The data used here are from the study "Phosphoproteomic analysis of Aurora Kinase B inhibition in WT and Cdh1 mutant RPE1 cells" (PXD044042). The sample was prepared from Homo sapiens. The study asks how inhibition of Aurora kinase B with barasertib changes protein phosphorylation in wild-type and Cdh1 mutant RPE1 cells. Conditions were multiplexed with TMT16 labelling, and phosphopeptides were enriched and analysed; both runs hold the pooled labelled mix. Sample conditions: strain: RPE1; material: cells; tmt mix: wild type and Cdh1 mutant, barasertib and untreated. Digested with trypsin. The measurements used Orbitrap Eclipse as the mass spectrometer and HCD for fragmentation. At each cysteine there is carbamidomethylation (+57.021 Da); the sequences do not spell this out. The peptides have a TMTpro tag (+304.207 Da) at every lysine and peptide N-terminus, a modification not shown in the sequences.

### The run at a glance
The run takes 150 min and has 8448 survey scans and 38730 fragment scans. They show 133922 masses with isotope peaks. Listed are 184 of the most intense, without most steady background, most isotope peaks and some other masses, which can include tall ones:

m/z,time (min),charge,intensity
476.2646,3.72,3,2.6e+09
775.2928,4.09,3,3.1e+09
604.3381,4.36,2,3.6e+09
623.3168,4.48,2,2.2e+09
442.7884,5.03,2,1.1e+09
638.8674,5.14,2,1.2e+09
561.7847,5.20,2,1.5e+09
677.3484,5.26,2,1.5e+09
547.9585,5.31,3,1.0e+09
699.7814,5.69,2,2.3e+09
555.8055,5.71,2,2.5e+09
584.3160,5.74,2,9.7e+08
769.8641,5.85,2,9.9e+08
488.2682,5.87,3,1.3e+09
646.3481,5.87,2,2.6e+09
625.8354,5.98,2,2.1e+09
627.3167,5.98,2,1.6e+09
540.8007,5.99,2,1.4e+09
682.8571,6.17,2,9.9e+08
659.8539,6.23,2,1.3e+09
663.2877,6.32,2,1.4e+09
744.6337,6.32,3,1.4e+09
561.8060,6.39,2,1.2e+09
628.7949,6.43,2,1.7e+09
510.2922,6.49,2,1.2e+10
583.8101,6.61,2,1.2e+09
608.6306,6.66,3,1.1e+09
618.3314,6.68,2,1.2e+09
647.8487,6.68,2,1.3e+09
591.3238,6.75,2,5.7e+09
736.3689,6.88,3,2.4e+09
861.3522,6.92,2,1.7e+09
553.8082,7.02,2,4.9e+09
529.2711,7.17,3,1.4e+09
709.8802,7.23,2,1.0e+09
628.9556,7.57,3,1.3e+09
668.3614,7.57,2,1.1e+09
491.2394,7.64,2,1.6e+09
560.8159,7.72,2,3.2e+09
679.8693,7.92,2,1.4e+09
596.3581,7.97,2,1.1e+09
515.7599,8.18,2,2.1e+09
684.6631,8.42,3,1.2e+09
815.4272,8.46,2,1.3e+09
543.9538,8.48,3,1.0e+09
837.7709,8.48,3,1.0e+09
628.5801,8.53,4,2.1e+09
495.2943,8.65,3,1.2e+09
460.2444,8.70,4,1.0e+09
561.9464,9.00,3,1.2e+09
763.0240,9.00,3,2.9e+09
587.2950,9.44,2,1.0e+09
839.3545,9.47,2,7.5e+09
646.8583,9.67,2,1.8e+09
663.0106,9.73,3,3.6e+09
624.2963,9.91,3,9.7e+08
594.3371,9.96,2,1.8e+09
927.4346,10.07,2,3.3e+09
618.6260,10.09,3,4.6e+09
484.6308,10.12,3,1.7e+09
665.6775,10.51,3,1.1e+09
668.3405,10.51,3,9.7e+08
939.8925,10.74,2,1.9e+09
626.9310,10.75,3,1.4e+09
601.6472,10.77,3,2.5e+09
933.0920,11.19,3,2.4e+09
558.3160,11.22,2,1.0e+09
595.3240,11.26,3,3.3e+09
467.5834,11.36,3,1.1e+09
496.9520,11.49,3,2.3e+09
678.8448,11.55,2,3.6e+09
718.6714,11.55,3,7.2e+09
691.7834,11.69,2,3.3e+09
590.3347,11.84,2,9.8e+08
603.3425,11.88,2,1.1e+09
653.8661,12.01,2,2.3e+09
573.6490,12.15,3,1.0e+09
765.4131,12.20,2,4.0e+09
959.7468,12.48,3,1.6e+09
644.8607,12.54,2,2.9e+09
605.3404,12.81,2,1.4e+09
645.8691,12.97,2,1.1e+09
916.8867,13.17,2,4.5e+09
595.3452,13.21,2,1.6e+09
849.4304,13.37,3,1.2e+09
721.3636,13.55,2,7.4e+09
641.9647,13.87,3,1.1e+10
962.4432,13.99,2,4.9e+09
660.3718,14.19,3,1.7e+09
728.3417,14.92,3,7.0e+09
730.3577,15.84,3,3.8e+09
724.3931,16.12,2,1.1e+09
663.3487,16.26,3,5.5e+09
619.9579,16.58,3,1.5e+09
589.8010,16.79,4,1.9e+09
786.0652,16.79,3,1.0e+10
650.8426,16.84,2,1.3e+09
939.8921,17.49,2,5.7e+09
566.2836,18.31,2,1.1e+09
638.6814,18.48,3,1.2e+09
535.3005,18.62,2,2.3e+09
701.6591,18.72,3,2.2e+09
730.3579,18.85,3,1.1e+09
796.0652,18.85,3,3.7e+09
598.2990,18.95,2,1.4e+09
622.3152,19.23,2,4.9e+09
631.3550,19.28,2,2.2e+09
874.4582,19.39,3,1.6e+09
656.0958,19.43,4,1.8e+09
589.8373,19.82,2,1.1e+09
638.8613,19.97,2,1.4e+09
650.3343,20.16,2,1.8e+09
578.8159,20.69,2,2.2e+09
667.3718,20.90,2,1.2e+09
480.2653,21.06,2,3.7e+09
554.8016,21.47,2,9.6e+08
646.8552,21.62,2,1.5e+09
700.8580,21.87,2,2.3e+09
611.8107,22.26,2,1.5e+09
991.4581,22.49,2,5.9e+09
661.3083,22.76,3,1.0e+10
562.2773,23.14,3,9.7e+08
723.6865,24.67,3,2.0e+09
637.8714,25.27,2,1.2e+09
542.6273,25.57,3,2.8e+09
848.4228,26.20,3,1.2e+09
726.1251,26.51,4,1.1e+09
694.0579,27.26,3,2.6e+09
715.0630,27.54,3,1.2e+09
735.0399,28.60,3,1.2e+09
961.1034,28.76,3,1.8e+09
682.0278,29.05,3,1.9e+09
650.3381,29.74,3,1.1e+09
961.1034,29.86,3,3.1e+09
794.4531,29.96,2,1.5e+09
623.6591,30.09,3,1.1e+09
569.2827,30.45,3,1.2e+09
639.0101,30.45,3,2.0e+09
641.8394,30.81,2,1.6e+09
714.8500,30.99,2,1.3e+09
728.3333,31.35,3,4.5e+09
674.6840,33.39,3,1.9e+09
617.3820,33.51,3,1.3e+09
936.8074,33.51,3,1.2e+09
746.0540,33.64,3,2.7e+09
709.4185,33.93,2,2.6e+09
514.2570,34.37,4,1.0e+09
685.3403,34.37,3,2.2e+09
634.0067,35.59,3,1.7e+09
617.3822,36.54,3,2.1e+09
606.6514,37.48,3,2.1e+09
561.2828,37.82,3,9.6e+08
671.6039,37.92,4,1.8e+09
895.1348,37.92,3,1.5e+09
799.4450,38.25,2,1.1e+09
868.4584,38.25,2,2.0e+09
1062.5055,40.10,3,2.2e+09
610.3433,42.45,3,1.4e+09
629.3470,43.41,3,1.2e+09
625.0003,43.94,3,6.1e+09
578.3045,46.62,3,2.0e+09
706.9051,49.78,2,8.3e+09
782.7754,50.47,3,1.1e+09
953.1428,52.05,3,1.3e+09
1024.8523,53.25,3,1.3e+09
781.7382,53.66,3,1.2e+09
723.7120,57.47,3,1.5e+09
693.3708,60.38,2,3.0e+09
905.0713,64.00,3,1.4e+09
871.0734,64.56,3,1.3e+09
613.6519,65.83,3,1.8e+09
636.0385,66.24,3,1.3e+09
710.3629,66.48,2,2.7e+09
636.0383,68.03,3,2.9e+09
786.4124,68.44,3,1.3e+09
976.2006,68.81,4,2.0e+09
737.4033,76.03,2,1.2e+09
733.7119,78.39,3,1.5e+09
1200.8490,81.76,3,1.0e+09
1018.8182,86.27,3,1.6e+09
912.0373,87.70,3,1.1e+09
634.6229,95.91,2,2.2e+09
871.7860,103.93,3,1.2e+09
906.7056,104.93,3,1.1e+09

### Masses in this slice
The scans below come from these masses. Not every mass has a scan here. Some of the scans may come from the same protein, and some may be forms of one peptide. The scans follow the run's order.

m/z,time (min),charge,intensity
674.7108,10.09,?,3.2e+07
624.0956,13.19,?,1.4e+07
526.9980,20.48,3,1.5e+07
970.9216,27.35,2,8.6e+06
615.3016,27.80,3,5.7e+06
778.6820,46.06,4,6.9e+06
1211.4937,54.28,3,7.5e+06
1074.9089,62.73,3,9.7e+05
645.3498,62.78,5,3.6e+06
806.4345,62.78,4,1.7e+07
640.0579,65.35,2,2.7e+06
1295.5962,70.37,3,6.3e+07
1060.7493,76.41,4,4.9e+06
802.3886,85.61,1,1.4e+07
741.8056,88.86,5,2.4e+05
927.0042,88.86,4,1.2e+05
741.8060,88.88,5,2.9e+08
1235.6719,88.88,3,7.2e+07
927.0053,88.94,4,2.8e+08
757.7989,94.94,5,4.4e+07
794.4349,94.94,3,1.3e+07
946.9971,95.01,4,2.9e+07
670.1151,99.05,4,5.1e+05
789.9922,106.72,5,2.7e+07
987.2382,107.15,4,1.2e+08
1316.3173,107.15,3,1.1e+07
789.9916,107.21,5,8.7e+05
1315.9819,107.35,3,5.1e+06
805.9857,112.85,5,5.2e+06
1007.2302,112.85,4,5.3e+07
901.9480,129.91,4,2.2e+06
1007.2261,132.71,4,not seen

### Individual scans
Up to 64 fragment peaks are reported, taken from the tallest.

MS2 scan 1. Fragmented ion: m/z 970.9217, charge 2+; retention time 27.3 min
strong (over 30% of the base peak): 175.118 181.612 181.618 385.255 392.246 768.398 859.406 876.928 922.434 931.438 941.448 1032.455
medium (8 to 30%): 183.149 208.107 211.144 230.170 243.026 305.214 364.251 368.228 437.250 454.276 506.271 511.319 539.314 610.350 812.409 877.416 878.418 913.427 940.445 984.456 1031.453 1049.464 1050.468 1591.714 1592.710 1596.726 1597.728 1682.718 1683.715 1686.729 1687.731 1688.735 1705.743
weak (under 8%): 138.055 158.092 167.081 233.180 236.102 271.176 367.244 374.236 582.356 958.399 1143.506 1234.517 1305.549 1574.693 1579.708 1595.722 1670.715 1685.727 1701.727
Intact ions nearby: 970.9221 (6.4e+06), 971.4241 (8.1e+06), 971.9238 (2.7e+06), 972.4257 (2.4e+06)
Top hit: SFASDGDSGTCS[+79.9663]PLR
Confidence in the match: fairly high, 95%
Annotated peaks: 158.092 y1-NH3; 175.118 y1; 271.176 y2-NH3; 305.214 intact tag; 364.251 a1; 367.244 y3-H2O; 368.228 y3-NH3; 385.255 y3; 392.246 b1; 454.276 y4-H3PO4; 511.319 a2; 539.314 b2; 582.356 a3; 610.350 b3; 812.409 b5; 859.406 y8-H3PO4; 984.456 b7; 1031.453 y10-H3PO4

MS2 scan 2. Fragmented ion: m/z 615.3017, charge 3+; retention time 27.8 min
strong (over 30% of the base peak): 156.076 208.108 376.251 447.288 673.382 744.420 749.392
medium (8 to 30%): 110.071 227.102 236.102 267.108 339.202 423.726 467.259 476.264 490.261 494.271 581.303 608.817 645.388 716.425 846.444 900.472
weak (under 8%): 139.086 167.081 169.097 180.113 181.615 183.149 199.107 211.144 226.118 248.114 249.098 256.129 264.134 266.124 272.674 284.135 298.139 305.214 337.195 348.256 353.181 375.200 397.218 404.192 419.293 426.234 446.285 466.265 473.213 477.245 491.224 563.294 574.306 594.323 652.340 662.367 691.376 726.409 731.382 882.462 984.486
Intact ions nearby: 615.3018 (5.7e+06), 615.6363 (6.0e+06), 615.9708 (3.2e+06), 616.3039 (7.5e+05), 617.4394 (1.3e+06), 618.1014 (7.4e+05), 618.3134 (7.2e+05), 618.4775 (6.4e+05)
Top hit: AAPEASS[+79.9663]PPASPLQH
Confidence in the match: fairly high, 90%
Also possible: AAPEAS[+79.9663]SPPASPLQH - very low, 10%
Annotated peaks under the best match: 110.071 H immonium; 156.076 y1; 169.097 int. AP; 183.149 int. PL-CO; 199.107 int. PE-CO; 211.144 int. PL; 227.102 int. PE; 256.129 int. PAS; 266.124 y2-H2O; 267.108 y2-NH3; 284.135 y2; 298.139 int. APE; 305.214 intact tag; 339.202 int. PLQ; 348.256 a1; 353.181 int. PPAS; 375.200 y7^2+; 376.251 b1; 397.218 y3; 419.293 a2; 423.726 y8^2+; 426.234 int. SPLQ; 447.288 b2; 466.265 int. PASPL; 476.264 y4-H2O; 477.245 y4-NH3; 494.271 y4; 563.294 y5-H2O; 581.303 y5; 594.323 int. PASPLQ; 645.388 a4; 652.340 y6; 673.382 b4; 716.425 a5; 726.409 b5-H2O; 731.382 y7-H2O; 744.420 b5; 749.392 y7; 846.444 y8; 900.472 b7-H3PO4

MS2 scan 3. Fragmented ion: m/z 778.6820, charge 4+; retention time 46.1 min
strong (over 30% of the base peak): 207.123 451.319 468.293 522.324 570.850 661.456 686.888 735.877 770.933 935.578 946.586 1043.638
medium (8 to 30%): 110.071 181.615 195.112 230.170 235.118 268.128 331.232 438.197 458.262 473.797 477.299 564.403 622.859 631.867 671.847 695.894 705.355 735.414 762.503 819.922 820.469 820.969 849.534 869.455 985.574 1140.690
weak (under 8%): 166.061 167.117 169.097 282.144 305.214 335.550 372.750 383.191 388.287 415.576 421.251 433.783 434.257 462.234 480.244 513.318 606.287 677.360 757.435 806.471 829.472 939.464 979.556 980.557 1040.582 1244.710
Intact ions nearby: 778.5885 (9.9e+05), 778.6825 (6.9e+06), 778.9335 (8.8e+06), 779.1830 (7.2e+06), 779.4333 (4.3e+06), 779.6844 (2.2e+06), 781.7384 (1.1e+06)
Top hit: EKS[+79.9663]PPDQPAVPHPPPSTPIK
Confidence in the match: high, 99%
Annotated peaks: 110.071 H immonium; 167.117 int. PP-CO; 169.097 int. PA; 195.112 int. PP; 207.123 int. PH-CO; 235.118 int. PH; 282.144 int. PPS; 305.214 intact tag; 331.232 y3^2+; 372.750 y4-H2O^2+; 383.191 int. PPST; 433.783 b2^2+; 434.257 b1; 438.197 int. PPDQ; 451.319 y1; 468.293 b3-H3PO4^2+; 473.797 y6^2+; 480.244 int. PPPST; 513.318 y7-H2O^2+; 522.324 y7^2+; 564.403 y2; 570.850 y8^2+; 606.287 int. PPDQPA; 622.859 b6-H3PO4^2+; 661.456 y3; 671.847 b6^2+; 686.888 b7-H3PO4^2+; 735.414 b8-H3PO4^2+; 735.877 b7^2+; 762.503 y4; 770.933 b9-H3PO4^2+; 819.922 b9^2+; 820.469 b10-H3PO4^2+; 820.969 b10-H3PO4^2+ M+1; 849.534 y5; 869.455 b10^2+; 935.578 b3-H3PO4; 946.586 y6; 1043.638 y7; 1140.690 y8; 1244.710 b6-H3PO4

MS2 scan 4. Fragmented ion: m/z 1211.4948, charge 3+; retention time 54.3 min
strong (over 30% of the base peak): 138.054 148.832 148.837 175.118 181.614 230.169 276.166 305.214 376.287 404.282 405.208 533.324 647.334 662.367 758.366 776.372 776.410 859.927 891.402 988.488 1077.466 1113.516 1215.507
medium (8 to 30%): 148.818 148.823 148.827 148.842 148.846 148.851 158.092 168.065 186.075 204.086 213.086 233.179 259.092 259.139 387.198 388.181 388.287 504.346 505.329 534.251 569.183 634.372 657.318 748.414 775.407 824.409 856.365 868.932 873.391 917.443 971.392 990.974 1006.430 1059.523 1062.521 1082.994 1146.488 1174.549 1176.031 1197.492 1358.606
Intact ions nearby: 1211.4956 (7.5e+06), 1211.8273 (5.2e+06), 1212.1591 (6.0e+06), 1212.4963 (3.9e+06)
Top hit: VEENPDADS[+79.9663]DFDAKS[+79.9663]S[+79.9663]ADDEIEETR
Confidence in the match: fairly high, 90%
Annotated peaks: 158.092 y1-NH3; 175.118 y1; 213.086 int. PD; 259.092 int. EE; 259.139 y2-NH3; 276.166 y2; 305.214 intact tag; 376.287 a1; 387.198 y3-H2O; 388.181 y3-NH3; 404.282 b1; 405.208 y3; 504.346 int. AK; 505.329 a2; 533.324 b2; 534.251 y4; 634.372 a3; 647.334 y5; 662.367 b3; 748.414 a4; 758.366 y6-H2O; 776.372 y6; 776.410 b4; 873.391 y7-H2O; 891.402 y7; 988.488 b6; 1006.430 y8; 1059.523 b7; 1062.521 b14-H3PO4^2+; 1077.466 y9; 1174.549 b8; 1358.606 b10-H3PO4

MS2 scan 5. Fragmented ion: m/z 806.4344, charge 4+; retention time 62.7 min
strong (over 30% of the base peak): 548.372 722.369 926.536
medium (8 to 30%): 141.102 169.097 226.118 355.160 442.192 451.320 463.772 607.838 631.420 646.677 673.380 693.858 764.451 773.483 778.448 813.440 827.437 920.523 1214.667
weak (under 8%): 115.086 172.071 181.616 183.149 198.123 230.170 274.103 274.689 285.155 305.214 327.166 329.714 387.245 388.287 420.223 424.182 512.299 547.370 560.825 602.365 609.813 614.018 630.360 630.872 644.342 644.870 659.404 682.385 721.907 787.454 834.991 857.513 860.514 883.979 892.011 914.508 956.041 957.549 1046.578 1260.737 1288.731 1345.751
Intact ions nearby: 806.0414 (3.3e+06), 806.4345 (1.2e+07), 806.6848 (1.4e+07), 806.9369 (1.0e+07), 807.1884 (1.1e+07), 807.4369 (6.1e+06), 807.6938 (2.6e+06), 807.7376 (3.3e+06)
Top hit: GLRPES[+79.9663]PPPAGPLLNGAPAGESPQPK
Confidence in the match: high, 99%
Annotated peaks: 141.102 int. PA-CO; 169.097 int. PA; 172.071 int. NG; 198.123 int. PQ-CO; 226.118 int. PQ; 274.103 int. GES; 274.689 y2^2+; 285.155 int. LNG; 305.214 intact tag; 355.160 int. PAGE; 387.245 y4^2+; 420.223 int. PPPAG; 442.192 int. ESPQ; 451.320 y1; 463.772 b6-H3PO4^2+; 512.299 b7-H3PO4^2+; 548.372 y2; 560.825 b8-H3PO4^2+; 607.838 y9^2+; 609.813 b8^2+; 631.420 b3; 644.870 b10-H3PO4^2+; 659.404 y3-NH3; 673.380 b11-H3PO4^2+; 693.858 b10^2+; 721.907 b12-H3PO4^2+; 722.369 b11^2+; 773.483 y4; 778.448 b13-H3PO4^2+; 827.437 b13^2+; 834.991 b14-H3PO4^2+; 857.513 b5; 860.514 y5; 883.979 b14^2+; 892.011 b15-H3PO4^2+; 920.523 b16-H3PO4^2+; 926.536 b6-H3PO4; 956.041 b17-H3PO4^2+; 1046.578 y7; 1214.667 y9; 1288.731 b10-H3PO4; 1345.751 b11-H3PO4

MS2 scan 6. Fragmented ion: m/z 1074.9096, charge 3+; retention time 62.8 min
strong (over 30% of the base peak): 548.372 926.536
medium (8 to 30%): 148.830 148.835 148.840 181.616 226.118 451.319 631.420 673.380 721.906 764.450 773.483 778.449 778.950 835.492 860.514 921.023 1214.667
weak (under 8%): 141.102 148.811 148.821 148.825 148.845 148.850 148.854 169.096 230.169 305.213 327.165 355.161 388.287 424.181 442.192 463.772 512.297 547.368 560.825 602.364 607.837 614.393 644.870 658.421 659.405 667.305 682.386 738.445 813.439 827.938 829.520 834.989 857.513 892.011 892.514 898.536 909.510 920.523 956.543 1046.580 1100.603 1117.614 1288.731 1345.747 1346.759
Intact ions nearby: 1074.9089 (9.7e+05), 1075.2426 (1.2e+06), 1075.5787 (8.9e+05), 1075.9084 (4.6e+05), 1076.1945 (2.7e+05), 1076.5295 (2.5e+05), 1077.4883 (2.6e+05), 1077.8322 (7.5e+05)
Same neutral mass as scan 5, in a different charge state and at about the same time. Recurring here: scan 5's b5, y1, y2, y4, y5, y7, y9 and y9^2+.
Top hit: GLRPES[+79.9663]PPPAGPLLNGAPAGESPQPK
Confidence in the match: high, 99%
Annotated peaks: 141.102 int. PA-CO; 169.096 int. PA; 226.118 int. PQ; 305.213 intact tag; 355.161 int. PAGE; 442.192 int. ESPQ; 451.319 y1; 463.772 b6-H3PO4^2+; 512.297 b7-H3PO4^2+; 548.372 y2; 560.825 b8-H3PO4^2+; 607.837 y9^2+; 614.393 b3-NH3; 631.420 b3; 644.870 b10-H3PO4^2+; 658.421 y3-H2O; 659.405 y3-NH3; 673.380 b11-H3PO4^2+; 721.906 b12-H3PO4^2+; 773.483 y4; 778.449 b13-H3PO4^2+; 778.950 b13-H3PO4^2+ M+1; 829.520 a5; 834.989 b14-H3PO4^2+; 857.513 b5; 860.514 y5; 892.011 b15-H3PO4^2+; 892.514 b15-H3PO4^2+ M+1; 920.523 b16-H3PO4^2+; 921.023 b16-H3PO4^2+ M+1; 926.536 b6-H3PO4; 1046.580 y7; 1117.614 y8; 1214.667 y9; 1288.731 b10-H3PO4; 1345.747 b11-H3PO4; 1346.759 b11-H3PO4 M+1

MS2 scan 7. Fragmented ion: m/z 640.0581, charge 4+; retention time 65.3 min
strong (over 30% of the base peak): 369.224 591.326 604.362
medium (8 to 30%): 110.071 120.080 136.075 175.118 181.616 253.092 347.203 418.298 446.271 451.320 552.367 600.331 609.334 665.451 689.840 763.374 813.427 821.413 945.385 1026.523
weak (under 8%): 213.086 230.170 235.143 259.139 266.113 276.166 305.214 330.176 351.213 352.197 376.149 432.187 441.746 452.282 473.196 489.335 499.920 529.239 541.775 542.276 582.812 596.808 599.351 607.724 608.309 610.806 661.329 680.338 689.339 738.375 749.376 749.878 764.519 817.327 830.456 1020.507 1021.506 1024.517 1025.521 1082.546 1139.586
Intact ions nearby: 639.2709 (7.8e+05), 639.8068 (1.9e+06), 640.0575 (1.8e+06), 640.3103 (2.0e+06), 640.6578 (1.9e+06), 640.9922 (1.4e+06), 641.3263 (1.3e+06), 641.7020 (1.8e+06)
Top hit: IADPEHDHTGFLT[+79.9663]EYVATR picked at isotope +1
Confidence in the match: fairly high, 95%
Annotated peaks: 110.071 H immonium; 120.080 F immonium; 136.075 Y immonium; 175.118 y1; 213.086 int. DP; 253.092 int. HD; 259.139 y2-NH3; 276.166 y2; 305.214 intact tag; 330.176 y3-NH3; 347.203 y3; 418.298 b1; 446.271 y4; 489.335 b2; 541.775 b7^2+; 542.276 b7^2+ M+1; 591.326 y5-H2O; 604.362 b3; 609.334 y5; 680.338 b10-H2O^2+; 689.339 b10^2+; 689.840 b10^2+ M+1; 738.375 y6; 821.413 y7-H3PO4; 830.456 b5; 1082.546 b7

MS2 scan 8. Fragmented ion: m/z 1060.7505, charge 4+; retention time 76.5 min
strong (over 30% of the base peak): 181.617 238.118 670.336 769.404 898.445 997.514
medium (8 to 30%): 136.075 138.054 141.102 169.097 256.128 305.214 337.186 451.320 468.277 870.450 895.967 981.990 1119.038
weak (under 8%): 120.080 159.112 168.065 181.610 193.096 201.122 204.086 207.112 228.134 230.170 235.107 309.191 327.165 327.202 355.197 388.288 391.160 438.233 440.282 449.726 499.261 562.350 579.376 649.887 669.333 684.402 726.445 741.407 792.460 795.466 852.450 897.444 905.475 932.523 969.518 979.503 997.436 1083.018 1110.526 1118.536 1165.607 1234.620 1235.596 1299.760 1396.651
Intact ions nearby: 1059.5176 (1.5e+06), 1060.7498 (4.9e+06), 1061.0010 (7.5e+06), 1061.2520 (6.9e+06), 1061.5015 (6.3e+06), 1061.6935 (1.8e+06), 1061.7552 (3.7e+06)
Top hit: YSDVEVPASVTGYSFASDGDSGTCSPLRHS[+79.9663]FQK
Confidence in the match: fairly high, 95%
Annotated peaks: 120.080 F immonium; 136.075 Y immonium; 141.102 int. PA-CO; 169.097 int. PA; 201.122 int. VT; 207.112 int. SF-CO; 235.107 int. SF; 238.118 int. PAS-H2O; 256.128 int. PAS; 305.214 intact tag; 355.197 int. VPAS; 440.282 a1; 451.320 y1; 468.277 b1; 562.350 y2-NH3; 579.376 y2; 649.887 y8-H3PO4^2+; 670.336 b3; 726.445 y3; 741.407 a4; 769.404 b4; 795.466 y4-H3PO4; 852.450 y12-H3PO4^2+; 870.450 a5; 895.967 y13-H3PO4^2+; 898.445 b5; 932.523 y5-H3PO4; 969.518 a6; 979.503 b6-H2O; 981.990 y15-H3PO4^2+; 997.514 b6; 1083.018 y17-H3PO4^2+; 1118.536 y18-H3PO4^2+; 1119.038 y18-H3PO4^2+ M+1; 1165.607 b8; 1234.620 b9-H2O; 1235.596 y20-H3PO4^2+

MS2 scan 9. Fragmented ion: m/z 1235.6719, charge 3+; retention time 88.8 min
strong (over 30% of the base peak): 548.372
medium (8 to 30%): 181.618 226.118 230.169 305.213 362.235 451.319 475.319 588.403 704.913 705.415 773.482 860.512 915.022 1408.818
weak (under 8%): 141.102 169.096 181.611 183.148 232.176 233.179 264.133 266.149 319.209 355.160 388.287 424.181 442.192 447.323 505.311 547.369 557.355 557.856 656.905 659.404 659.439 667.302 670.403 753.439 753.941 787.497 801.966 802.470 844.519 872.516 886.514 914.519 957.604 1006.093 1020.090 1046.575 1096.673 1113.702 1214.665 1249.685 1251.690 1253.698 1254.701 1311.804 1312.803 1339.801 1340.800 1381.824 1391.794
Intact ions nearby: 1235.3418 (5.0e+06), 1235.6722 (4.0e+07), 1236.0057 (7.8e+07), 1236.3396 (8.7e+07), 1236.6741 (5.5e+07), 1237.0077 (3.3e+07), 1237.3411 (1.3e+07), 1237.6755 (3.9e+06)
Relative to scan 5, the neutral mass is about 482.29 Da heavier. The peaks in common include that scan's y1, y2, y4, y5, y7 and y9. Shifted by that mass: that scan's b3 to 1113.702 (b8 here), b5 to 1339.801 (b10 here).
Top hit: GLLAQGLRPES[+79.9663]PPPAGPLLNGAPAGESPQPK
Confidence in the match: high, 99%
Annotated peaks: 141.102 int. PA-CO; 169.096 int. PA; 226.118 int. PQ; 266.149 int. PPA; 305.213 intact tag; 355.160 int. PAGE; 362.235 b1; 442.192 int. ESPQ; 447.323 a2; 451.319 y1; 475.319 b2; 548.372 y2; 557.355 b8^2+; 557.856 b8^2+ M+1; 588.403 b3; 659.404 y3-NH3; 659.439 b4; 670.403 b10^2+; 704.913 b11-H3PO4^2+; 705.415 b11-H3PO4^2+ M+1; 753.439 b12-H3PO4^2+; 753.941 b12-H3PO4^2+ M+1; 773.482 y4; 787.497 b5; 801.966 b13-H3PO4^2+; 802.470 b13-H3PO4^2+ M+1; 844.519 b6; 860.512 y5; 914.519 b16-H3PO4^2+; 915.022 b16-H3PO4^2+ M+1; 957.604 b7; 1046.575 y7; 1096.673 b8-NH3; 1113.702 b8; 1214.665 y9; 1311.804 a10; 1312.803 a10 M+1; 1339.801 b10; 1340.800 b10 M+1; 1408.818 b11-H3PO4

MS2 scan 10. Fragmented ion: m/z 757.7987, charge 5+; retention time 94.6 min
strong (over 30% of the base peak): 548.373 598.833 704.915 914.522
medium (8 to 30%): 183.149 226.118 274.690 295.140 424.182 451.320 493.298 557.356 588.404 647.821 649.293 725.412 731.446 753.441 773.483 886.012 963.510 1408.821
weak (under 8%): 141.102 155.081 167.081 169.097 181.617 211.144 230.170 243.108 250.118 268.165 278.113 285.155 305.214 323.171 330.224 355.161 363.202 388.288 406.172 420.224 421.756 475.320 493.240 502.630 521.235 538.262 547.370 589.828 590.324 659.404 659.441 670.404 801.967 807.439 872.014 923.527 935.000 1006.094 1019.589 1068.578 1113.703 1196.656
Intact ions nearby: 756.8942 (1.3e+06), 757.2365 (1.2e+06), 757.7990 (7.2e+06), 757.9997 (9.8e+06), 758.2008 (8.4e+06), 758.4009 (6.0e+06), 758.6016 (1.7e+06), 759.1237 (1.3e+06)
Relative to scan 9, the neutral mass is about 79.96 Da heavier. The peaks in common include that scan's b3, b4, b8, b8^2+, b10^2+, y1, y2 and y4.
Top hit: GLLAQGLRPES[+79.9663]PPPAGPLLNGAPAGES[+79.9663]PQPK
Confidence in the match: high, 99%
Annotated peaks: 141.102 int. PA-CO; 155.081 int. GP; 169.097 int. PA; 183.149 int. PL-CO; 211.144 int. PL; 226.118 int. PQ; 243.108 int. NGA; 268.165 int. GPL; 274.690 y2^2+; 285.155 int. LNG; 305.214 intact tag; 323.171 int. PQP; 355.161 int. PAGE; 363.202 int. PPPA; 420.224 int. PPPAG; 421.756 y5-H3PO4^2+; 451.320 y1; 475.320 b2; 548.373 y2; 557.356 b8^2+; 588.404 b3; 598.833 y9-H3PO4^2+; 647.821 y9^2+; 659.404 y3-NH3; 659.441 b4; 670.404 b10^2+; 704.915 b11-H3PO4^2+; 753.441 b12-H3PO4^2+; 773.483 y4; 801.967 b13-H3PO4^2+; 886.012 b15-H3PO4^2+; 914.522 b16-H3PO4^2+; 935.000 b15^2+; 963.510 b16^2+; 1019.589 b18-H3PO4^2+; 1068.578 b18^2+; 1113.703 b8; 1196.656 y9-H3PO4; 1408.821 b11-H3PO4

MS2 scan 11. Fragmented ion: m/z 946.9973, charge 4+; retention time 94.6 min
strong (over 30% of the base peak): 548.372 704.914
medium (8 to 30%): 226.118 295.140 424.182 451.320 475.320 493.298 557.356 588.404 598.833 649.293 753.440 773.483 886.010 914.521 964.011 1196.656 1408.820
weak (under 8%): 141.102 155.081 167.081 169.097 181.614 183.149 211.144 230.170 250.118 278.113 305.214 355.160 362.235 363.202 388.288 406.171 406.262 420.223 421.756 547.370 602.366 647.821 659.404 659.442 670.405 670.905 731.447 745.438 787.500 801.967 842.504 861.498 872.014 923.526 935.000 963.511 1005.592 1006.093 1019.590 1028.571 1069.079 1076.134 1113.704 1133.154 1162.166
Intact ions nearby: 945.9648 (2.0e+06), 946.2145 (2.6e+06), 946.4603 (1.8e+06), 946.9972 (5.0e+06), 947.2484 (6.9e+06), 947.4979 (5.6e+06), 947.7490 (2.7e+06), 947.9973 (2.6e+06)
The same neutral mass as scan 10, in a different charge state and at about the same time. The peaks in common include scan 10's b8^2+, b10^2+, b15^2+, b16^2+, y1, y2, y4 and y9^2+.
Top hit: GLLAQGLRPES[+79.9663]PPPAGPLLNGAPAGES[+79.9663]PQPK
Confidence in the match: high, 99%
Annotated peaks: 141.102 int. PA-CO; 155.081 int. GP; 169.097 int. PA; 183.149 int. PL-CO; 211.144 int. PL; 226.118 int. PQ; 305.214 intact tag; 355.160 int. PAGE; 362.235 b1; 363.202 int. PPPA; 420.223 int. PPPAG; 421.756 y5-H3PO4^2+; 451.320 y1; 475.320 b2; 548.372 y2; 557.356 b8^2+; 588.404 b3; 598.833 y9-H3PO4^2+; 647.821 y9^2+; 659.404 y3-NH3; 659.442 b4; 670.405 b10^2+; 670.905 b10^2+ M+1; 704.914 b11-H3PO4^2+; 753.440 b12-H3PO4^2+; 773.483 y4; 787.500 b5; 801.967 b13-H3PO4^2+; 842.504 y5-H3PO4; 886.010 b15-H3PO4^2+; 914.521 b16-H3PO4^2+; 935.000 b15^2+; 963.511 b16^2+; 964.011 b16^2+ M+1; 1019.590 b18-H3PO4^2+; 1028.571 y7-H3PO4; 1076.134 b19-H3PO4^2+; 1113.704 b8; 1133.154 b20-H3PO4^2+; 1196.656 y9-H3PO4; 1408.820 b11-H3PO4

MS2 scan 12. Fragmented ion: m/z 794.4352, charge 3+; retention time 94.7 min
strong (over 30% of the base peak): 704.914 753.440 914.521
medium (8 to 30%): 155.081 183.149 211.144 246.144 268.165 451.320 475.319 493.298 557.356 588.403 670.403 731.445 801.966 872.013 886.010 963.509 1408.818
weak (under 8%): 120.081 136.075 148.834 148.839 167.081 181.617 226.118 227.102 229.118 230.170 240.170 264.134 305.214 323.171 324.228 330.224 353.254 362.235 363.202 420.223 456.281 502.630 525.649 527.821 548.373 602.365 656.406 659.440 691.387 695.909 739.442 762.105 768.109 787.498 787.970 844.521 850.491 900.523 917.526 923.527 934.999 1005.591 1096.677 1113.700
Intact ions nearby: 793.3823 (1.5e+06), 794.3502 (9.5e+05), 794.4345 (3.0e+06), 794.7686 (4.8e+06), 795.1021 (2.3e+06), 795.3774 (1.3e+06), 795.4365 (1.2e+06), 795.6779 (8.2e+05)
Compared with scan 9, this peptide measures about 1323.71 Da lighter. The peaks in common include that scan's b2, b3, b4, b5, b6, b8, b8^2+ and b10^2+.
Top hit: GLLAQGLRPES[+79.9663]PPPAGPLLN
Confidence in the match: high, 99%
Annotated peaks: 155.081 int. GP; 183.149 int. PL-CO; 211.144 int. PL; 226.118 int. PAG; 227.102 int. PE; 229.118 y2-NH3; 246.144 y2; 268.165 int. GPL; 305.214 intact tag; 323.171 int. PPAG; 324.228 int. PLL; 362.235 b1; 363.202 int. PPPA; 420.223 int. PPPAG; 456.281 y4; 475.319 b2; 557.356 b8^2+; 588.403 b3; 659.440 b4; 670.403 b10^2+; 704.914 b11-H3PO4^2+; 753.440 b12-H3PO4^2+; 787.498 b5; 801.966 b13-H3PO4^2+; 844.521 b6; 850.491 b14-H3PO4^2+; 886.010 b15-H3PO4^2+; 914.521 b16-H3PO4^2+; 934.999 b15^2+; 963.509 b16^2+; 1096.677 b8-NH3; 1113.700 b8; 1408.818 b11-H3PO4

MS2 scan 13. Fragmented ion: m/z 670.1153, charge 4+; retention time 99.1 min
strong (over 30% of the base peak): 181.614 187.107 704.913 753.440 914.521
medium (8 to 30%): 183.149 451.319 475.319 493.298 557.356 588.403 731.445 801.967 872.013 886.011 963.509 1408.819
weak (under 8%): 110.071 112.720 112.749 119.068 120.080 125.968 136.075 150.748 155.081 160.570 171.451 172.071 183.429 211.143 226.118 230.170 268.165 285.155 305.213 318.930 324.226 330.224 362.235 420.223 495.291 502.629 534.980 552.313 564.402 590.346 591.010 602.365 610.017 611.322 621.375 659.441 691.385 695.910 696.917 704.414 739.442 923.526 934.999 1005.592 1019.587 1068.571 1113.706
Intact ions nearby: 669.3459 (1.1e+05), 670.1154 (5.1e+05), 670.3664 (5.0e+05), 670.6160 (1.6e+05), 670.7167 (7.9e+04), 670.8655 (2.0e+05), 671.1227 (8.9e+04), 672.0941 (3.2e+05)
Against scan 12, this peptide measures about 296.15 Da heavier. The peaks in common include scan 12's b1, b2, b3, b4, b8, b8^2+, b15^2+ and b16^2+.
Top hit: GLLAQGLRPES[+79.9663]PPPAGPLLNGAPA
Confidence in the match: high, 99%
Annotated peaks: 155.081 int. GP; 172.071 int. NG; 183.149 int. PL-CO; 187.107 y2; 211.143 int. PL; 226.118 int. PAG; 268.165 int. GPL; 285.155 int. LNG; 305.213 intact tag; 324.226 int. PLL; 362.235 b1; 420.223 int. PPPAG; 475.319 b2; 495.291 int. PLLNG; 557.356 b8^2+; 588.403 b3; 659.441 b4; 704.913 b11-H3PO4^2+; 753.440 b12-H3PO4^2+; 801.967 b13-H3PO4^2+; 886.011 b15-H3PO4^2+; 914.521 b16-H3PO4^2+; 934.999 b15^2+; 963.509 b16^2+; 1019.587 b18-H3PO4^2+; 1068.571 b18^2+; 1113.706 b8; 1408.819 b11-H3PO4

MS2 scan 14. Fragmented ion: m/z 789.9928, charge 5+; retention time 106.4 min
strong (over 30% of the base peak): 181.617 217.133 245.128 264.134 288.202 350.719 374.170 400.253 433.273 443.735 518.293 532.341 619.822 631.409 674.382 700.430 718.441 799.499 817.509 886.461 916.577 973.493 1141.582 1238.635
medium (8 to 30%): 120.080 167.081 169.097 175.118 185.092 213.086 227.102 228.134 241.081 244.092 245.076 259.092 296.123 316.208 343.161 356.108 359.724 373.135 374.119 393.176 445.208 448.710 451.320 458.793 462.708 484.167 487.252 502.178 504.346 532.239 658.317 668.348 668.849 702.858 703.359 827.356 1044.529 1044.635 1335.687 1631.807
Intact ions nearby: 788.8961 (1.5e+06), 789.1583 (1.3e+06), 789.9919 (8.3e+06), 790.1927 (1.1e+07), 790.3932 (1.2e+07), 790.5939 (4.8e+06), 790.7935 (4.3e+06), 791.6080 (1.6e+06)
Top hit: QVVSVVQDEEVGLPFEASPES[+79.9663]PPPASPDGVTEIR
Confidence in the match: medium, 80%
Also possible: QVVSVVQDEEVGLPFEAS[+79.9663]PESPPPASPDGVTEIR - very low, 15%
Annotated peaks under the best match: 120.080 F immonium; 167.081 int. SP-H2O; 169.097 int. PA; 175.118 y1; 185.092 int. SP; 213.086 int. PD; 217.133 int. PF-CO; 227.102 int. PE; 228.134 int. VQ; 241.081 int. EE-H2O; 244.092 int. QD; 245.076 int. DE; 245.128 int. PF; 259.092 int. EE; 288.202 y2; 343.161 int. VQD; 356.108 int. DEE-H2O; 373.135 int. QDE; 374.119 int. DEE; 374.170 int. PFE; 433.273 b1; 443.735 y8^2+; 445.208 int. PFEA; 487.252 y9^2+; 502.178 int. QDEE; 504.346 a2; 518.293 y4; 532.239 int. PFEAS; 532.341 b2; 619.822 y12^2+; 631.409 b3; 668.348 y13^2+; 668.849 y13^2+ M+1; 674.382 y6; 700.430 b4-H2O; 702.858 y14-H3PO4^2+; 703.359 y14-H3PO4^2+ M+1; 718.441 b4; 799.499 b5-H2O; 817.509 b5; 886.461 y8; 916.577 b6; 973.493 y9; 1044.529 y10; 1044.635 b7; 1141.582 y11; 1238.635 y12; 1335.687 y13

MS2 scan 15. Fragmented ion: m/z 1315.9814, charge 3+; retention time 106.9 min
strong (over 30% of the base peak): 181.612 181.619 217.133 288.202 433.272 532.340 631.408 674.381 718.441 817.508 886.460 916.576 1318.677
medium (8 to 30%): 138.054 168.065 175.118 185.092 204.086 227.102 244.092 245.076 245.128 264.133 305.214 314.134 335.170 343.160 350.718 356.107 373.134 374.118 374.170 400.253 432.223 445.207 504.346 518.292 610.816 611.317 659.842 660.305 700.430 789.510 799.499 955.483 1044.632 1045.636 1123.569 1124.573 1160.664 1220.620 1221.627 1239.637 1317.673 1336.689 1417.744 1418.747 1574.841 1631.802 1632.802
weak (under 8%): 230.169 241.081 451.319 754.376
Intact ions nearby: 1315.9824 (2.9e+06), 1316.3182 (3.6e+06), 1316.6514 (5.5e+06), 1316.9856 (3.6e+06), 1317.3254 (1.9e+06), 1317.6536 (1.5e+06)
Top hit: QVVSVVQDEEVGLPFEASPESPPPAS[+79.9663]PDGVTEIR
Confidence in the match: high, 99%
Annotated peaks: 175.118 y1; 185.092 int. SP; 217.133 int. PF-CO; 227.102 int. PE; 244.092 int. QD; 245.076 int. DE; 245.128 int. PF; 288.202 y2; 305.214 intact tag; 314.134 int. SPE; 343.160 int. VQD; 356.107 int. DEE-H2O; 373.134 int. QDE; 374.118 int. DEE; 374.170 int. PFE; 433.272 b1; 445.207 int. PFEA; 504.346 a2; 518.292 y4; 532.340 b2; 610.816 y12-H3PO4^2+; 631.408 b3; 674.381 y6; 700.430 b4-H2O; 718.441 b4; 789.510 a5; 799.499 b5-H2O; 817.508 b5; 886.460 y8; 916.576 b6; 955.483 y9-H3PO4; 1044.632 b7; 1123.569 y11-H3PO4; 1124.573 y11-H3PO4 M+1; 1220.620 y12-H3PO4; 1221.627 y12-H3PO4 M+1; 1317.673 y13-H3PO4; 1318.677 y13-H3PO4 M+1; 1417.744 b10; 1418.747 b10 M+1

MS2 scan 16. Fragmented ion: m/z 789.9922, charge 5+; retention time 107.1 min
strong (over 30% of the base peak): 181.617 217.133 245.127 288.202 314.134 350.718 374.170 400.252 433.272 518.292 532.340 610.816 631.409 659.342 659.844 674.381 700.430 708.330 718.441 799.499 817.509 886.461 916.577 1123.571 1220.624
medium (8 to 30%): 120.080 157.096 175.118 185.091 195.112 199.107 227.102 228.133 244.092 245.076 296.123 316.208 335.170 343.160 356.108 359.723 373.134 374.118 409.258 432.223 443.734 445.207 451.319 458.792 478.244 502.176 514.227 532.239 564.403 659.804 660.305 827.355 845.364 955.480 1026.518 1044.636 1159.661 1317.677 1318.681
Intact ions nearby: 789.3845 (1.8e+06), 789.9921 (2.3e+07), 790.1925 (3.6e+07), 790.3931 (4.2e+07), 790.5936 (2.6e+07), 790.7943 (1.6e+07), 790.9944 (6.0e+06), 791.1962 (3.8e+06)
The same neutral mass as scan 15, at another charge and at about the same time. The peaks in common include that scan's b5, b6, b7, y1, y2, y4, y6 and y8.
Top hit: QVVSVVQDEEVGLPFEASPESPPPAS[+79.9663]PDGVTEIR
Confidence in the match: high, 99%
Annotated peaks: 120.080 F immonium; 157.096 int. VG; 175.118 y1; 185.091 int. SP; 195.112 int. PP; 199.107 int. PE-CO; 217.133 int. PF-CO; 227.102 int. PE; 228.133 int. VQ; 244.092 int. QD; 245.076 int. DE; 245.127 int. PF; 288.202 y2; 296.123 int. SPE-H2O; 314.134 int. SPE; 343.160 int. VQD; 356.108 int. DEE-H2O; 373.134 int. QDE; 374.118 int. DEE; 374.170 int. PFE; 433.272 b1; 443.734 y8^2+; 445.207 int. PFEA; 478.244 y9-H3PO4^2+; 502.176 int. QDEE; 518.292 y4; 532.239 int. PFEAS; 532.340 b2; 610.816 y12-H3PO4^2+; 631.409 b3; 659.342 y13-H3PO4^2+; 659.804 y12^2+; 659.844 y13-H3PO4^2+ M+1; 660.305 y12^2+ M+1; 674.381 y6; 700.430 b4-H2O; 708.330 y13^2+; 718.441 b4; 799.499 b5-H2O; 817.509 b5; 886.461 y8; 916.577 b6; 955.480 y9-H3PO4; 1026.518 y10-H3PO4; 1044.636 b7; 1123.571 y11-H3PO4; 1159.661 b8; 1220.624 y12-H3PO4; 1317.677 y13-H3PO4; 1318.681 y13-H3PO4 M+1

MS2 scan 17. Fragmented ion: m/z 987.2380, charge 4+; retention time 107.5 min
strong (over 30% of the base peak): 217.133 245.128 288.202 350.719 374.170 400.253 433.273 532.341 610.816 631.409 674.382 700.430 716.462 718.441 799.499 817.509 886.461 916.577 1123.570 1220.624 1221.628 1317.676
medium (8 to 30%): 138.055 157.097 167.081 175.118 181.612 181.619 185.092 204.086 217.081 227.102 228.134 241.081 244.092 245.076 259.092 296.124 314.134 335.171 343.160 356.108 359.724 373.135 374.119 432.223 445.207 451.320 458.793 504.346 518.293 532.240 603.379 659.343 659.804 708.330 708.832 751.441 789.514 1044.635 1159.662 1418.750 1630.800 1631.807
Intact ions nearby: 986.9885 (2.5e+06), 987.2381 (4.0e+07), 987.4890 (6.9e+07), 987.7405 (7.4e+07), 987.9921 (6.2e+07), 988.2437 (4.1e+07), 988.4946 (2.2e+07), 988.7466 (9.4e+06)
The same neutral mass as scan 15, at another charge. Recurring here: scan 15's b5, b6, b7, y1, y2, y4, y6 and y8.
Top hit: QVVSVVQDEEVGLPFEASPESPPPAS[+79.9663]PDGVTEIR
Confidence in the match: high, 99%
Annotated peaks: 157.097 int. VG; 167.081 int. SP-H2O; 175.118 y1; 185.092 int. SP; 217.081 int. ES; 217.133 int. PF-CO; 227.102 int. PE; 228.134 int. VQ; 241.081 int. EE-H2O; 244.092 int. QD; 245.076 int. DE; 245.128 int. PF; 259.092 int. EE; 288.202 y2; 296.124 int. SPE-H2O; 314.134 int. SPE; 343.160 int. VQD; 356.108 int. DEE-H2O; 373.135 int. QDE; 374.119 int. DEE; 374.170 int. PFE; 433.273 b1; 445.207 int. PFEA; 504.346 a2; 518.293 y4; 532.240 int. PFEAS; 532.341 b2; 610.816 y12-H3PO4^2+; 631.409 b3; 659.343 y13-H3PO4^2+; 659.804 y12^2+; 674.382 y6; 700.430 b4-H2O; 708.330 y13^2+; 708.832 y13^2+ M+1; 718.441 b4; 789.514 a5; 799.499 b5-H2O; 817.509 b5; 886.461 y8; 916.577 b6; 1044.635 b7; 1123.570 y11-H3PO4; 1159.662 b8; 1220.624 y12-H3PO4; 1221.628 y12-H3PO4 M+1; 1317.676 y13-H3PO4; 1630.800 y16-H3PO4; 1631.807 y16-H3PO4 M+1

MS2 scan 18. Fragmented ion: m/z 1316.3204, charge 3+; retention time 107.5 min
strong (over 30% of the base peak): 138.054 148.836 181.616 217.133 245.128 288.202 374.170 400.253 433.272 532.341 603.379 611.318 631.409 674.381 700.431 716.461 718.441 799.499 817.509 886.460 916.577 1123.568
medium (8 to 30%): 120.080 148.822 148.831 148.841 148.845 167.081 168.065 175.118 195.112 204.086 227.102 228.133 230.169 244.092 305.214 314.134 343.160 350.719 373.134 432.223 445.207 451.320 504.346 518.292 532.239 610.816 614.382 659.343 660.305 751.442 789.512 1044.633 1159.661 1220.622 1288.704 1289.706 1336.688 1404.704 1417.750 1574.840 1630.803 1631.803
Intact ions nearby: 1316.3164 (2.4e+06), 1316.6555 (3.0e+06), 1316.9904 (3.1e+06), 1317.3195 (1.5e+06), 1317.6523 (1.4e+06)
Top hit: QVVSVVQDEEVGLPFEASPESPPPAS[+79.9663]PDGVTEIR picked at isotope +1
Confidence in the match: high, 99%
Annotated peaks: 120.080 F immonium; 175.118 y1; 195.112 int. PP; 217.133 int. PF-CO; 227.102 int. PE; 228.133 int. VQ; 244.092 int. QD; 245.128 int. PF; 288.202 y2; 305.214 intact tag; 314.134 int. SPE; 343.160 int. VQD; 373.134 int. QDE; 374.170 int. PFE; 433.272 b1; 445.207 int. PFEA; 504.346 a2; 518.292 y4; 532.239 int. PFEAS; 532.341 b2; 610.816 y12-H3PO4^2+; 611.318 y12-H3PO4^2+ M+1; 614.382 b3-NH3; 631.409 b3; 659.343 y13-H3PO4^2+; 674.381 y6; 700.431 b4-H2O; 718.441 b4; 789.512 a5; 799.499 b5-H2O; 817.509 b5; 886.460 y8; 916.577 b6; 1044.633 b7; 1123.568 y11-H3PO4; 1159.661 b8; 1220.622 y12-H3PO4; 1288.704 b9; 1289.706 b9 M+1; 1404.704 y14-H3PO4; 1417.750 b10; 1630.803 y16-H3PO4; 1631.803 y16-H3PO4 M+1

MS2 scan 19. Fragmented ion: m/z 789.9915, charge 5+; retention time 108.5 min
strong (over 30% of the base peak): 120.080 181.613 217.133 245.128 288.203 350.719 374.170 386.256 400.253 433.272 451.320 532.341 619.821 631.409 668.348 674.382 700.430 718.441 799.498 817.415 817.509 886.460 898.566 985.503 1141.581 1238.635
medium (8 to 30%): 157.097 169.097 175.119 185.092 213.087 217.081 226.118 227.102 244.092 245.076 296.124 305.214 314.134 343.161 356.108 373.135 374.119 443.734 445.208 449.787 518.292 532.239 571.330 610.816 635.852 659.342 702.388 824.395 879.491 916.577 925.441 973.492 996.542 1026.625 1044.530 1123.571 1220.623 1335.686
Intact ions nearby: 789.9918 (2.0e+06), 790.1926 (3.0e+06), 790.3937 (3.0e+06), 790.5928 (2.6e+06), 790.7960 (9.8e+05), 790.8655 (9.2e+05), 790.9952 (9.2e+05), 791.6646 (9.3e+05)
The same neutral mass as scan 15, in a different charge state, but 2 min later. A modification may sit on another residue here, which would move the fragments between the two sites. Recurring here: scan 15's b1, b2, b3, y1, y2, y4, y6 and y8.
Top hit: QVVS[+79.9663]VVQDEEVGLPFEASPESPPPASPDGVTEIR
Confidence in the match: high, 98%
Annotated peaks: 120.080 F immonium; 157.097 int. VG; 169.097 int. PA; 175.119 y1; 185.092 int. SP; 213.087 int. PD; 217.081 int. ES; 217.133 int. PF-CO; 227.102 int. PE; 244.092 int. QD; 245.076 int. DE; 245.128 int. PF; 288.203 y2; 296.124 int. SPE-H2O; 305.214 intact tag; 314.134 int. SPE; 343.161 int. VQD; 356.108 int. DEE-H2O; 373.135 int. QDE; 374.119 int. DEE; 374.170 int. PFE; 433.272 b1; 443.734 y8^2+; 445.208 int. PFEA; 518.292 y4; 532.239 int. PFEAS; 532.341 b2; 610.816 y12-H2O^2+; 619.821 y12^2+; 631.409 b3; 659.342 y13-H2O^2+; 668.348 y13^2+; 674.382 y6; 700.430 b4-H3PO4; 799.498 b5-H3PO4; 886.460 y8; 898.566 b6-H3PO4; 973.492 y9; 996.542 b6; 1026.625 b7-H3PO4; 1044.530 y10; 1123.571 y11-H2O; 1141.581 y11; 1220.623 y12-H2O; 1238.635 y12; 1335.686 y13

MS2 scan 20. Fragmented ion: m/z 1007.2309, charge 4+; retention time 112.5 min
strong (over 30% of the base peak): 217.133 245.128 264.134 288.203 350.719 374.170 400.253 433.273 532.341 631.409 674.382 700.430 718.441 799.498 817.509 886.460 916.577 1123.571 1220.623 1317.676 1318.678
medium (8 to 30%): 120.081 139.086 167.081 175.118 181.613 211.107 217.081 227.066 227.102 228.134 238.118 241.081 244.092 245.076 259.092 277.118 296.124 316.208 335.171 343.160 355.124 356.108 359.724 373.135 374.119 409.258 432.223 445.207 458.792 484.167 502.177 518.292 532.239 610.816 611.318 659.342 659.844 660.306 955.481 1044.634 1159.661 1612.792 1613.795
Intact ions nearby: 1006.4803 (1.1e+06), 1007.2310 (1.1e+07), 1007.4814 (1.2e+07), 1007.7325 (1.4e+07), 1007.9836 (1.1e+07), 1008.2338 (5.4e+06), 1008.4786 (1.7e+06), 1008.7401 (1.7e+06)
Relative to scan 16, the neutral mass is about 79.97 Da heavier. Shared peaks include scan 16's b6, b7, b8, y1, y2, y4, y6 and y8.
Top hit: QVVSVVQDEEVGLPFEASPES[+79.9663]PPPAS[+79.9663]PDGVTEIR
Confidence in the match: low, 55%
Also possible: QVVSVVQDEEVGLPFEAS[+79.9663]PESPPPAS[+79.9663]PDGVTEIR - low, 45%
Annotated peaks under the best match: 120.081 F immonium; 175.118 y1; 217.081 int. DE-CO; 217.133 int. PF-CO; 227.066 int. DE-H2O; 227.102 int. PE; 228.134 int. VQ; 241.081 int. EE-H2O; 244.092 int. QD; 245.076 int. DE; 245.128 int. PF; 259.092 int. EE; 277.118 int. FE; 288.203 y2; 343.160 int. VQD; 355.124 int. QDE-H2O; 356.108 int. DEE-H2O; 373.135 int. QDE; 374.119 int. DEE; 374.170 int. PFE; 433.273 b1; 445.207 int. PFEA; 502.177 int. QDEE; 518.292 y4; 532.239 int. PFEAS; 532.341 b2; 610.816 y12-H3PO4^2+; 611.318 y12-H3PO4^2+ M+1; 631.409 b3; 659.342 y13-H3PO4^2+; 659.844 y13-H3PO4^2+ M+1; 674.382 y6; 700.430 b4-H2O; 718.441 b4; 799.498 b5-H2O; 817.509 b5; 886.460 y8; 916.577 b6; 955.481 y9-H3PO4; 1044.634 b7; 1123.571 y11-H3PO4; 1159.661 b8; 1220.623 y12-H3PO4; 1317.676 y13-H3PO4; 1318.678 y13-H3PO4 M+1

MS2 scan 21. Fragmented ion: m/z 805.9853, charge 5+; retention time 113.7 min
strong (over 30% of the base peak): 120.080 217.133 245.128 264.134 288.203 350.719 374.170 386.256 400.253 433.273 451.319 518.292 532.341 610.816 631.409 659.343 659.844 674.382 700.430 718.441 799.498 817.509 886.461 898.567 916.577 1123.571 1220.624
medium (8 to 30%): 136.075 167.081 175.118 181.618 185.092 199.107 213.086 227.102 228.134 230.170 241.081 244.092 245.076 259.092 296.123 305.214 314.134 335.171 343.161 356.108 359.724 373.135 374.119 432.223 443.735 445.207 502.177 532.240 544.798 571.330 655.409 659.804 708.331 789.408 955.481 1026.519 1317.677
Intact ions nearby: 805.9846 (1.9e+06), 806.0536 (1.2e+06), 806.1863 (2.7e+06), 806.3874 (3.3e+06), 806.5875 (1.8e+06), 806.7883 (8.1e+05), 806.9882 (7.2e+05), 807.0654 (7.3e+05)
Relative to scan 16, the neutral mass is about 79.97 Da heavier. Recurring here: scan 16's y1, y2, y4, y6, y8, y8^2+, y12^2+ and y13^2+.
Top hit: QVVSVVQDEEVGLPFEAS[+79.9663]PESPPPAS[+79.9663]PDGVTEIR
Confidence in the match: low, 60%
Also possible: QVVSVVQDEEVGLPFEASPES[+79.9663]PPPAS[+79.9663]PDGVTEIR - very low, 35%
Annotated peaks under the best match: 120.080 F immonium; 167.081 int. SP-H2O; 175.118 y1; 185.092 int. SP; 199.107 int. PE-CO; 213.086 int. PD; 217.133 int. PF-CO; 227.102 int. PE; 228.134 int. VQ; 241.081 int. EE-H2O; 244.092 int. QD; 245.076 int. DE; 245.128 int. PF; 259.092 int. EE; 288.203 y2; 296.123 int. PES-H2O; 305.214 intact tag; 314.134 int. PES; 343.161 int. VQD; 356.108 int. DEE-H2O; 373.135 int. QDE; 374.119 int. DEE; 374.170 int. PFE; 433.273 b1; 443.735 y8^2+; 445.207 int. PFEA; 502.177 int. QDEE; 518.292 y4; 532.341 b2; 610.816 y12-H3PO4^2+; 631.409 b3; 659.343 y13-H3PO4^2+; 659.804 y12^2+; 659.844 y13-H3PO4^2+ M+1; 674.382 y6; 700.430 b4-H2O; 708.331 y13^2+; 718.441 b4; 789.408 y7; 799.498 b5-H2O; 817.509 b5; 886.461 y8; 898.567 b6-H2O; 916.577 b6; 955.481 y9-H3PO4; 1026.519 y10-H3PO4; 1123.571 y11-H3PO4; 1220.624 y12-H3PO4; 1317.677 y13-H3PO4

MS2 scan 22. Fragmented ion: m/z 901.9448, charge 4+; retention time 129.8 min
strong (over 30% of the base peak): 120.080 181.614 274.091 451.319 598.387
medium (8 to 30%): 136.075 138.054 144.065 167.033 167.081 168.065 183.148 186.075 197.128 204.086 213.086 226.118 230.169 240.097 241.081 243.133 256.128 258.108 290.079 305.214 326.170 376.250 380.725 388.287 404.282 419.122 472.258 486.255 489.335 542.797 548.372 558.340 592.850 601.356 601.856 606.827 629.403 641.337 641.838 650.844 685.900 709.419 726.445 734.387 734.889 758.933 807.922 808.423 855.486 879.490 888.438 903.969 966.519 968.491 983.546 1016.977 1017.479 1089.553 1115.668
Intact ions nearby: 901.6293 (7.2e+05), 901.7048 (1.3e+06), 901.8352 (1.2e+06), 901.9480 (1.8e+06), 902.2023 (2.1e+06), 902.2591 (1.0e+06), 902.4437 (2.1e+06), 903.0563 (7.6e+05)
Top hit: RVS[+79.9663]MILQSPAFCEELESM[+15.9949]IQEQFK
Confidence in the match: high, 98%
Annotated peaks: 120.080 F immonium; 256.128 int. SPA; 305.214 intact tag; 380.725 b4-H3PO4^2+; 419.122 int. CEE; 451.319 y1; 486.255 b5^2+; 542.797 b6^2+; 598.387 y2; 601.356 b8-H3PO4^2+; 606.827 b7^2+; 629.403 b3-H3PO4; 641.337 b8-H2O^2+; 641.838 b8-H2O^2+ M+1; 709.419 y3-NH3; 726.445 y3; 734.387 b10^2+; 734.889 b10^2+ M+1; 758.933 b11-H3PO4^2+; 807.922 b11^2+; 808.423 b11^2+ M+1; 855.486 y4; 966.519 y5-NH3; 983.546 y5; 1016.977 b14^2+; 1017.479 b14^2+ M+1

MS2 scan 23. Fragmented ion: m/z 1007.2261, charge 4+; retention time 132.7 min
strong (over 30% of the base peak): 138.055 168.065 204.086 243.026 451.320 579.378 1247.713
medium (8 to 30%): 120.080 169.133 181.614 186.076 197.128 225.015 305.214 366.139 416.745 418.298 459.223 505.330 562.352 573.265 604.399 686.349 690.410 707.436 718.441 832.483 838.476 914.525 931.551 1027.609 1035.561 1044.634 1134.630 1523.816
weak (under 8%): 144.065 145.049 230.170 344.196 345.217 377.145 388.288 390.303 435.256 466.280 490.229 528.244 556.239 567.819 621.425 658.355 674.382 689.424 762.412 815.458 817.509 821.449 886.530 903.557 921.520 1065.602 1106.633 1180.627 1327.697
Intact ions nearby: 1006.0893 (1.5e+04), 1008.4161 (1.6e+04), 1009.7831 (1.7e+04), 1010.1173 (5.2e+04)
Top hit: QVVSVVQDEEVGLPFEAS[+79.9663]PES[+79.9663]PPPASPDGVTEIR
Confidence in the match: very low, 25%
Also possible: QVVSVVQDEEVGLPFEASPES[+79.9663]PPPAS[+79.9663]PDGVTEIR - very low, 20%; PILQGFRTFARDGGCCGGDGNNPNCCM[+15.9949]NQK - very low, 15%; QVVSVVQDEEVGLPFEAS[+79.9663]PESPPPAS[+79.9663]PDGVTEIR - very low, 15%
Annotated peaks under the best match: 120.080 F immonium; 305.214 intact tag; 674.382 y6; 718.441 b4; 817.509 b5; 1027.609 b7-NH3; 1044.634 b7

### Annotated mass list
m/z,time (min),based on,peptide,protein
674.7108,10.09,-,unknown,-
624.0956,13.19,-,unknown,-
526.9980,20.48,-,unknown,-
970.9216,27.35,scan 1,SFASDGDSGTCS[+79.9663]PLR,ADD1
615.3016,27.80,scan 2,AAPEASS[+79.9663]PPASPLQH (site uncertain),NIBAN2
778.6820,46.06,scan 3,EKS[+79.9663]PPDQPAVPHPPPSTPIK,ADD1
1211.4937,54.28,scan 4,VEENPDADS[+79.9663]DFDAKS[+79.9663]S[+79.9663]ADDEIEETR,NSRP1
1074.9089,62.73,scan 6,GLRPES[+79.9663]PPPAGPLLNGAPAGESPQPK,NIBAN2
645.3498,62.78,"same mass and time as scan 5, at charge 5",GLRPES[+79.9663]PPPAGPLLNGAPAGESPQPK,NIBAN2
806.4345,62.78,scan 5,GLRPES[+79.9663]PPPAGPLLNGAPAGESPQPK,NIBAN2
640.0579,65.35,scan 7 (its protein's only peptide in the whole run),IADPEHDHTGFLT[+79.9663]EYVATR picked at isotope +1,MAPK3 (rests on one peptide)
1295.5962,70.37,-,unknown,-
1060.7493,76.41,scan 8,YSDVEVPASVTGYSFASDGDSGTCSPLRHS[+79.9663]FQK,ADD1
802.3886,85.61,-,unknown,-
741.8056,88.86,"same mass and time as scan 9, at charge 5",GLLAQGLRPES[+79.9663]PPPAGPLLNGAPAGESPQPK,NIBAN2
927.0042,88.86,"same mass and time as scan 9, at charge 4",GLLAQGLRPES[+79.9663]PPPAGPLLNGAPAGESPQPK,NIBAN2
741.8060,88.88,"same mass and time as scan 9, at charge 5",GLLAQGLRPES[+79.9663]PPPAGPLLNGAPAGESPQPK,NIBAN2
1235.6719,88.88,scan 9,GLLAQGLRPES[+79.9663]PPPAGPLLNGAPAGESPQPK,NIBAN2
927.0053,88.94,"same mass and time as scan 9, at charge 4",GLLAQGLRPES[+79.9663]PPPAGPLLNGAPAGESPQPK,NIBAN2
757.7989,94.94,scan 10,GLLAQGLRPES[+79.9663]PPPAGPLLNGAPAGES[+79.9663]PQPK,NIBAN2
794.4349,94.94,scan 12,GLLAQGLRPES[+79.9663]PPPAGPLLN,NIBAN2
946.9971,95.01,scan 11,GLLAQGLRPES[+79.9663]PPPAGPLLNGAPAGES[+79.9663]PQPK,NIBAN2
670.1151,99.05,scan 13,GLLAQGLRPES[+79.9663]PPPAGPLLNGAPA,NIBAN2
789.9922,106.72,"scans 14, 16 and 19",QVVSVVQDEEVGLPFEASPESPPPAS[+79.9663]PDGVTEIR,NIBAN2
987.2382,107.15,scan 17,QVVSVVQDEEVGLPFEASPESPPPAS[+79.9663]PDGVTEIR,NIBAN2
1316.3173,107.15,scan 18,QVVSVVQDEEVGLPFEASPESPPPAS[+79.9663]PDGVTEIR picked at isotope +1,NIBAN2
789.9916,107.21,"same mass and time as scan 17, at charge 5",QVVSVVQDEEVGLPFEASPESPPPAS[+79.9663]PDGVTEIR,NIBAN2
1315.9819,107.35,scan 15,QVVSVVQDEEVGLPFEASPESPPPAS[+79.9663]PDGVTEIR,NIBAN2
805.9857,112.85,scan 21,QVVSVVQDEEVGLPFEAS[+79.9663]PESPPPAS[+79.9663]PDGVTEIR (site uncertain),NIBAN2
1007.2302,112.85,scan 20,QVVSVVQDEEVGLPFEASPES[+79.9663]PPPAS[+79.9663]PDGVTEIR (site uncertain),NIBAN2
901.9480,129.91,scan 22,RVS[+79.9663]MILQSPAFCEELESM[+15.9949]IQEQFK,ADD1
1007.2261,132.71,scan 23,QVVSVVQDEEVGLPFEAS[+79.9663]PES[+79.9663]PPPASPDGVTEIR (only a guess),"NIBAN2, if the peptide is right"

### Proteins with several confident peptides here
- Scans 1, 3, 8 and 22: 4 peptides of Alpha-adducin (ADD1, P35611). These scans cover residues 57-80, 407-439 and 598-617 of its 737 residues.
- Scans 2, 5, 6, 9, 10, 11, 12, 13, 14, 15, 16, 17, 18, 19, 20 and 21: 6 peptides of Protein Niban 2 (NIBAN2, Q96TA1). These scans cover residues 621-700 of its 746 residues. Scan 23 may belong here too.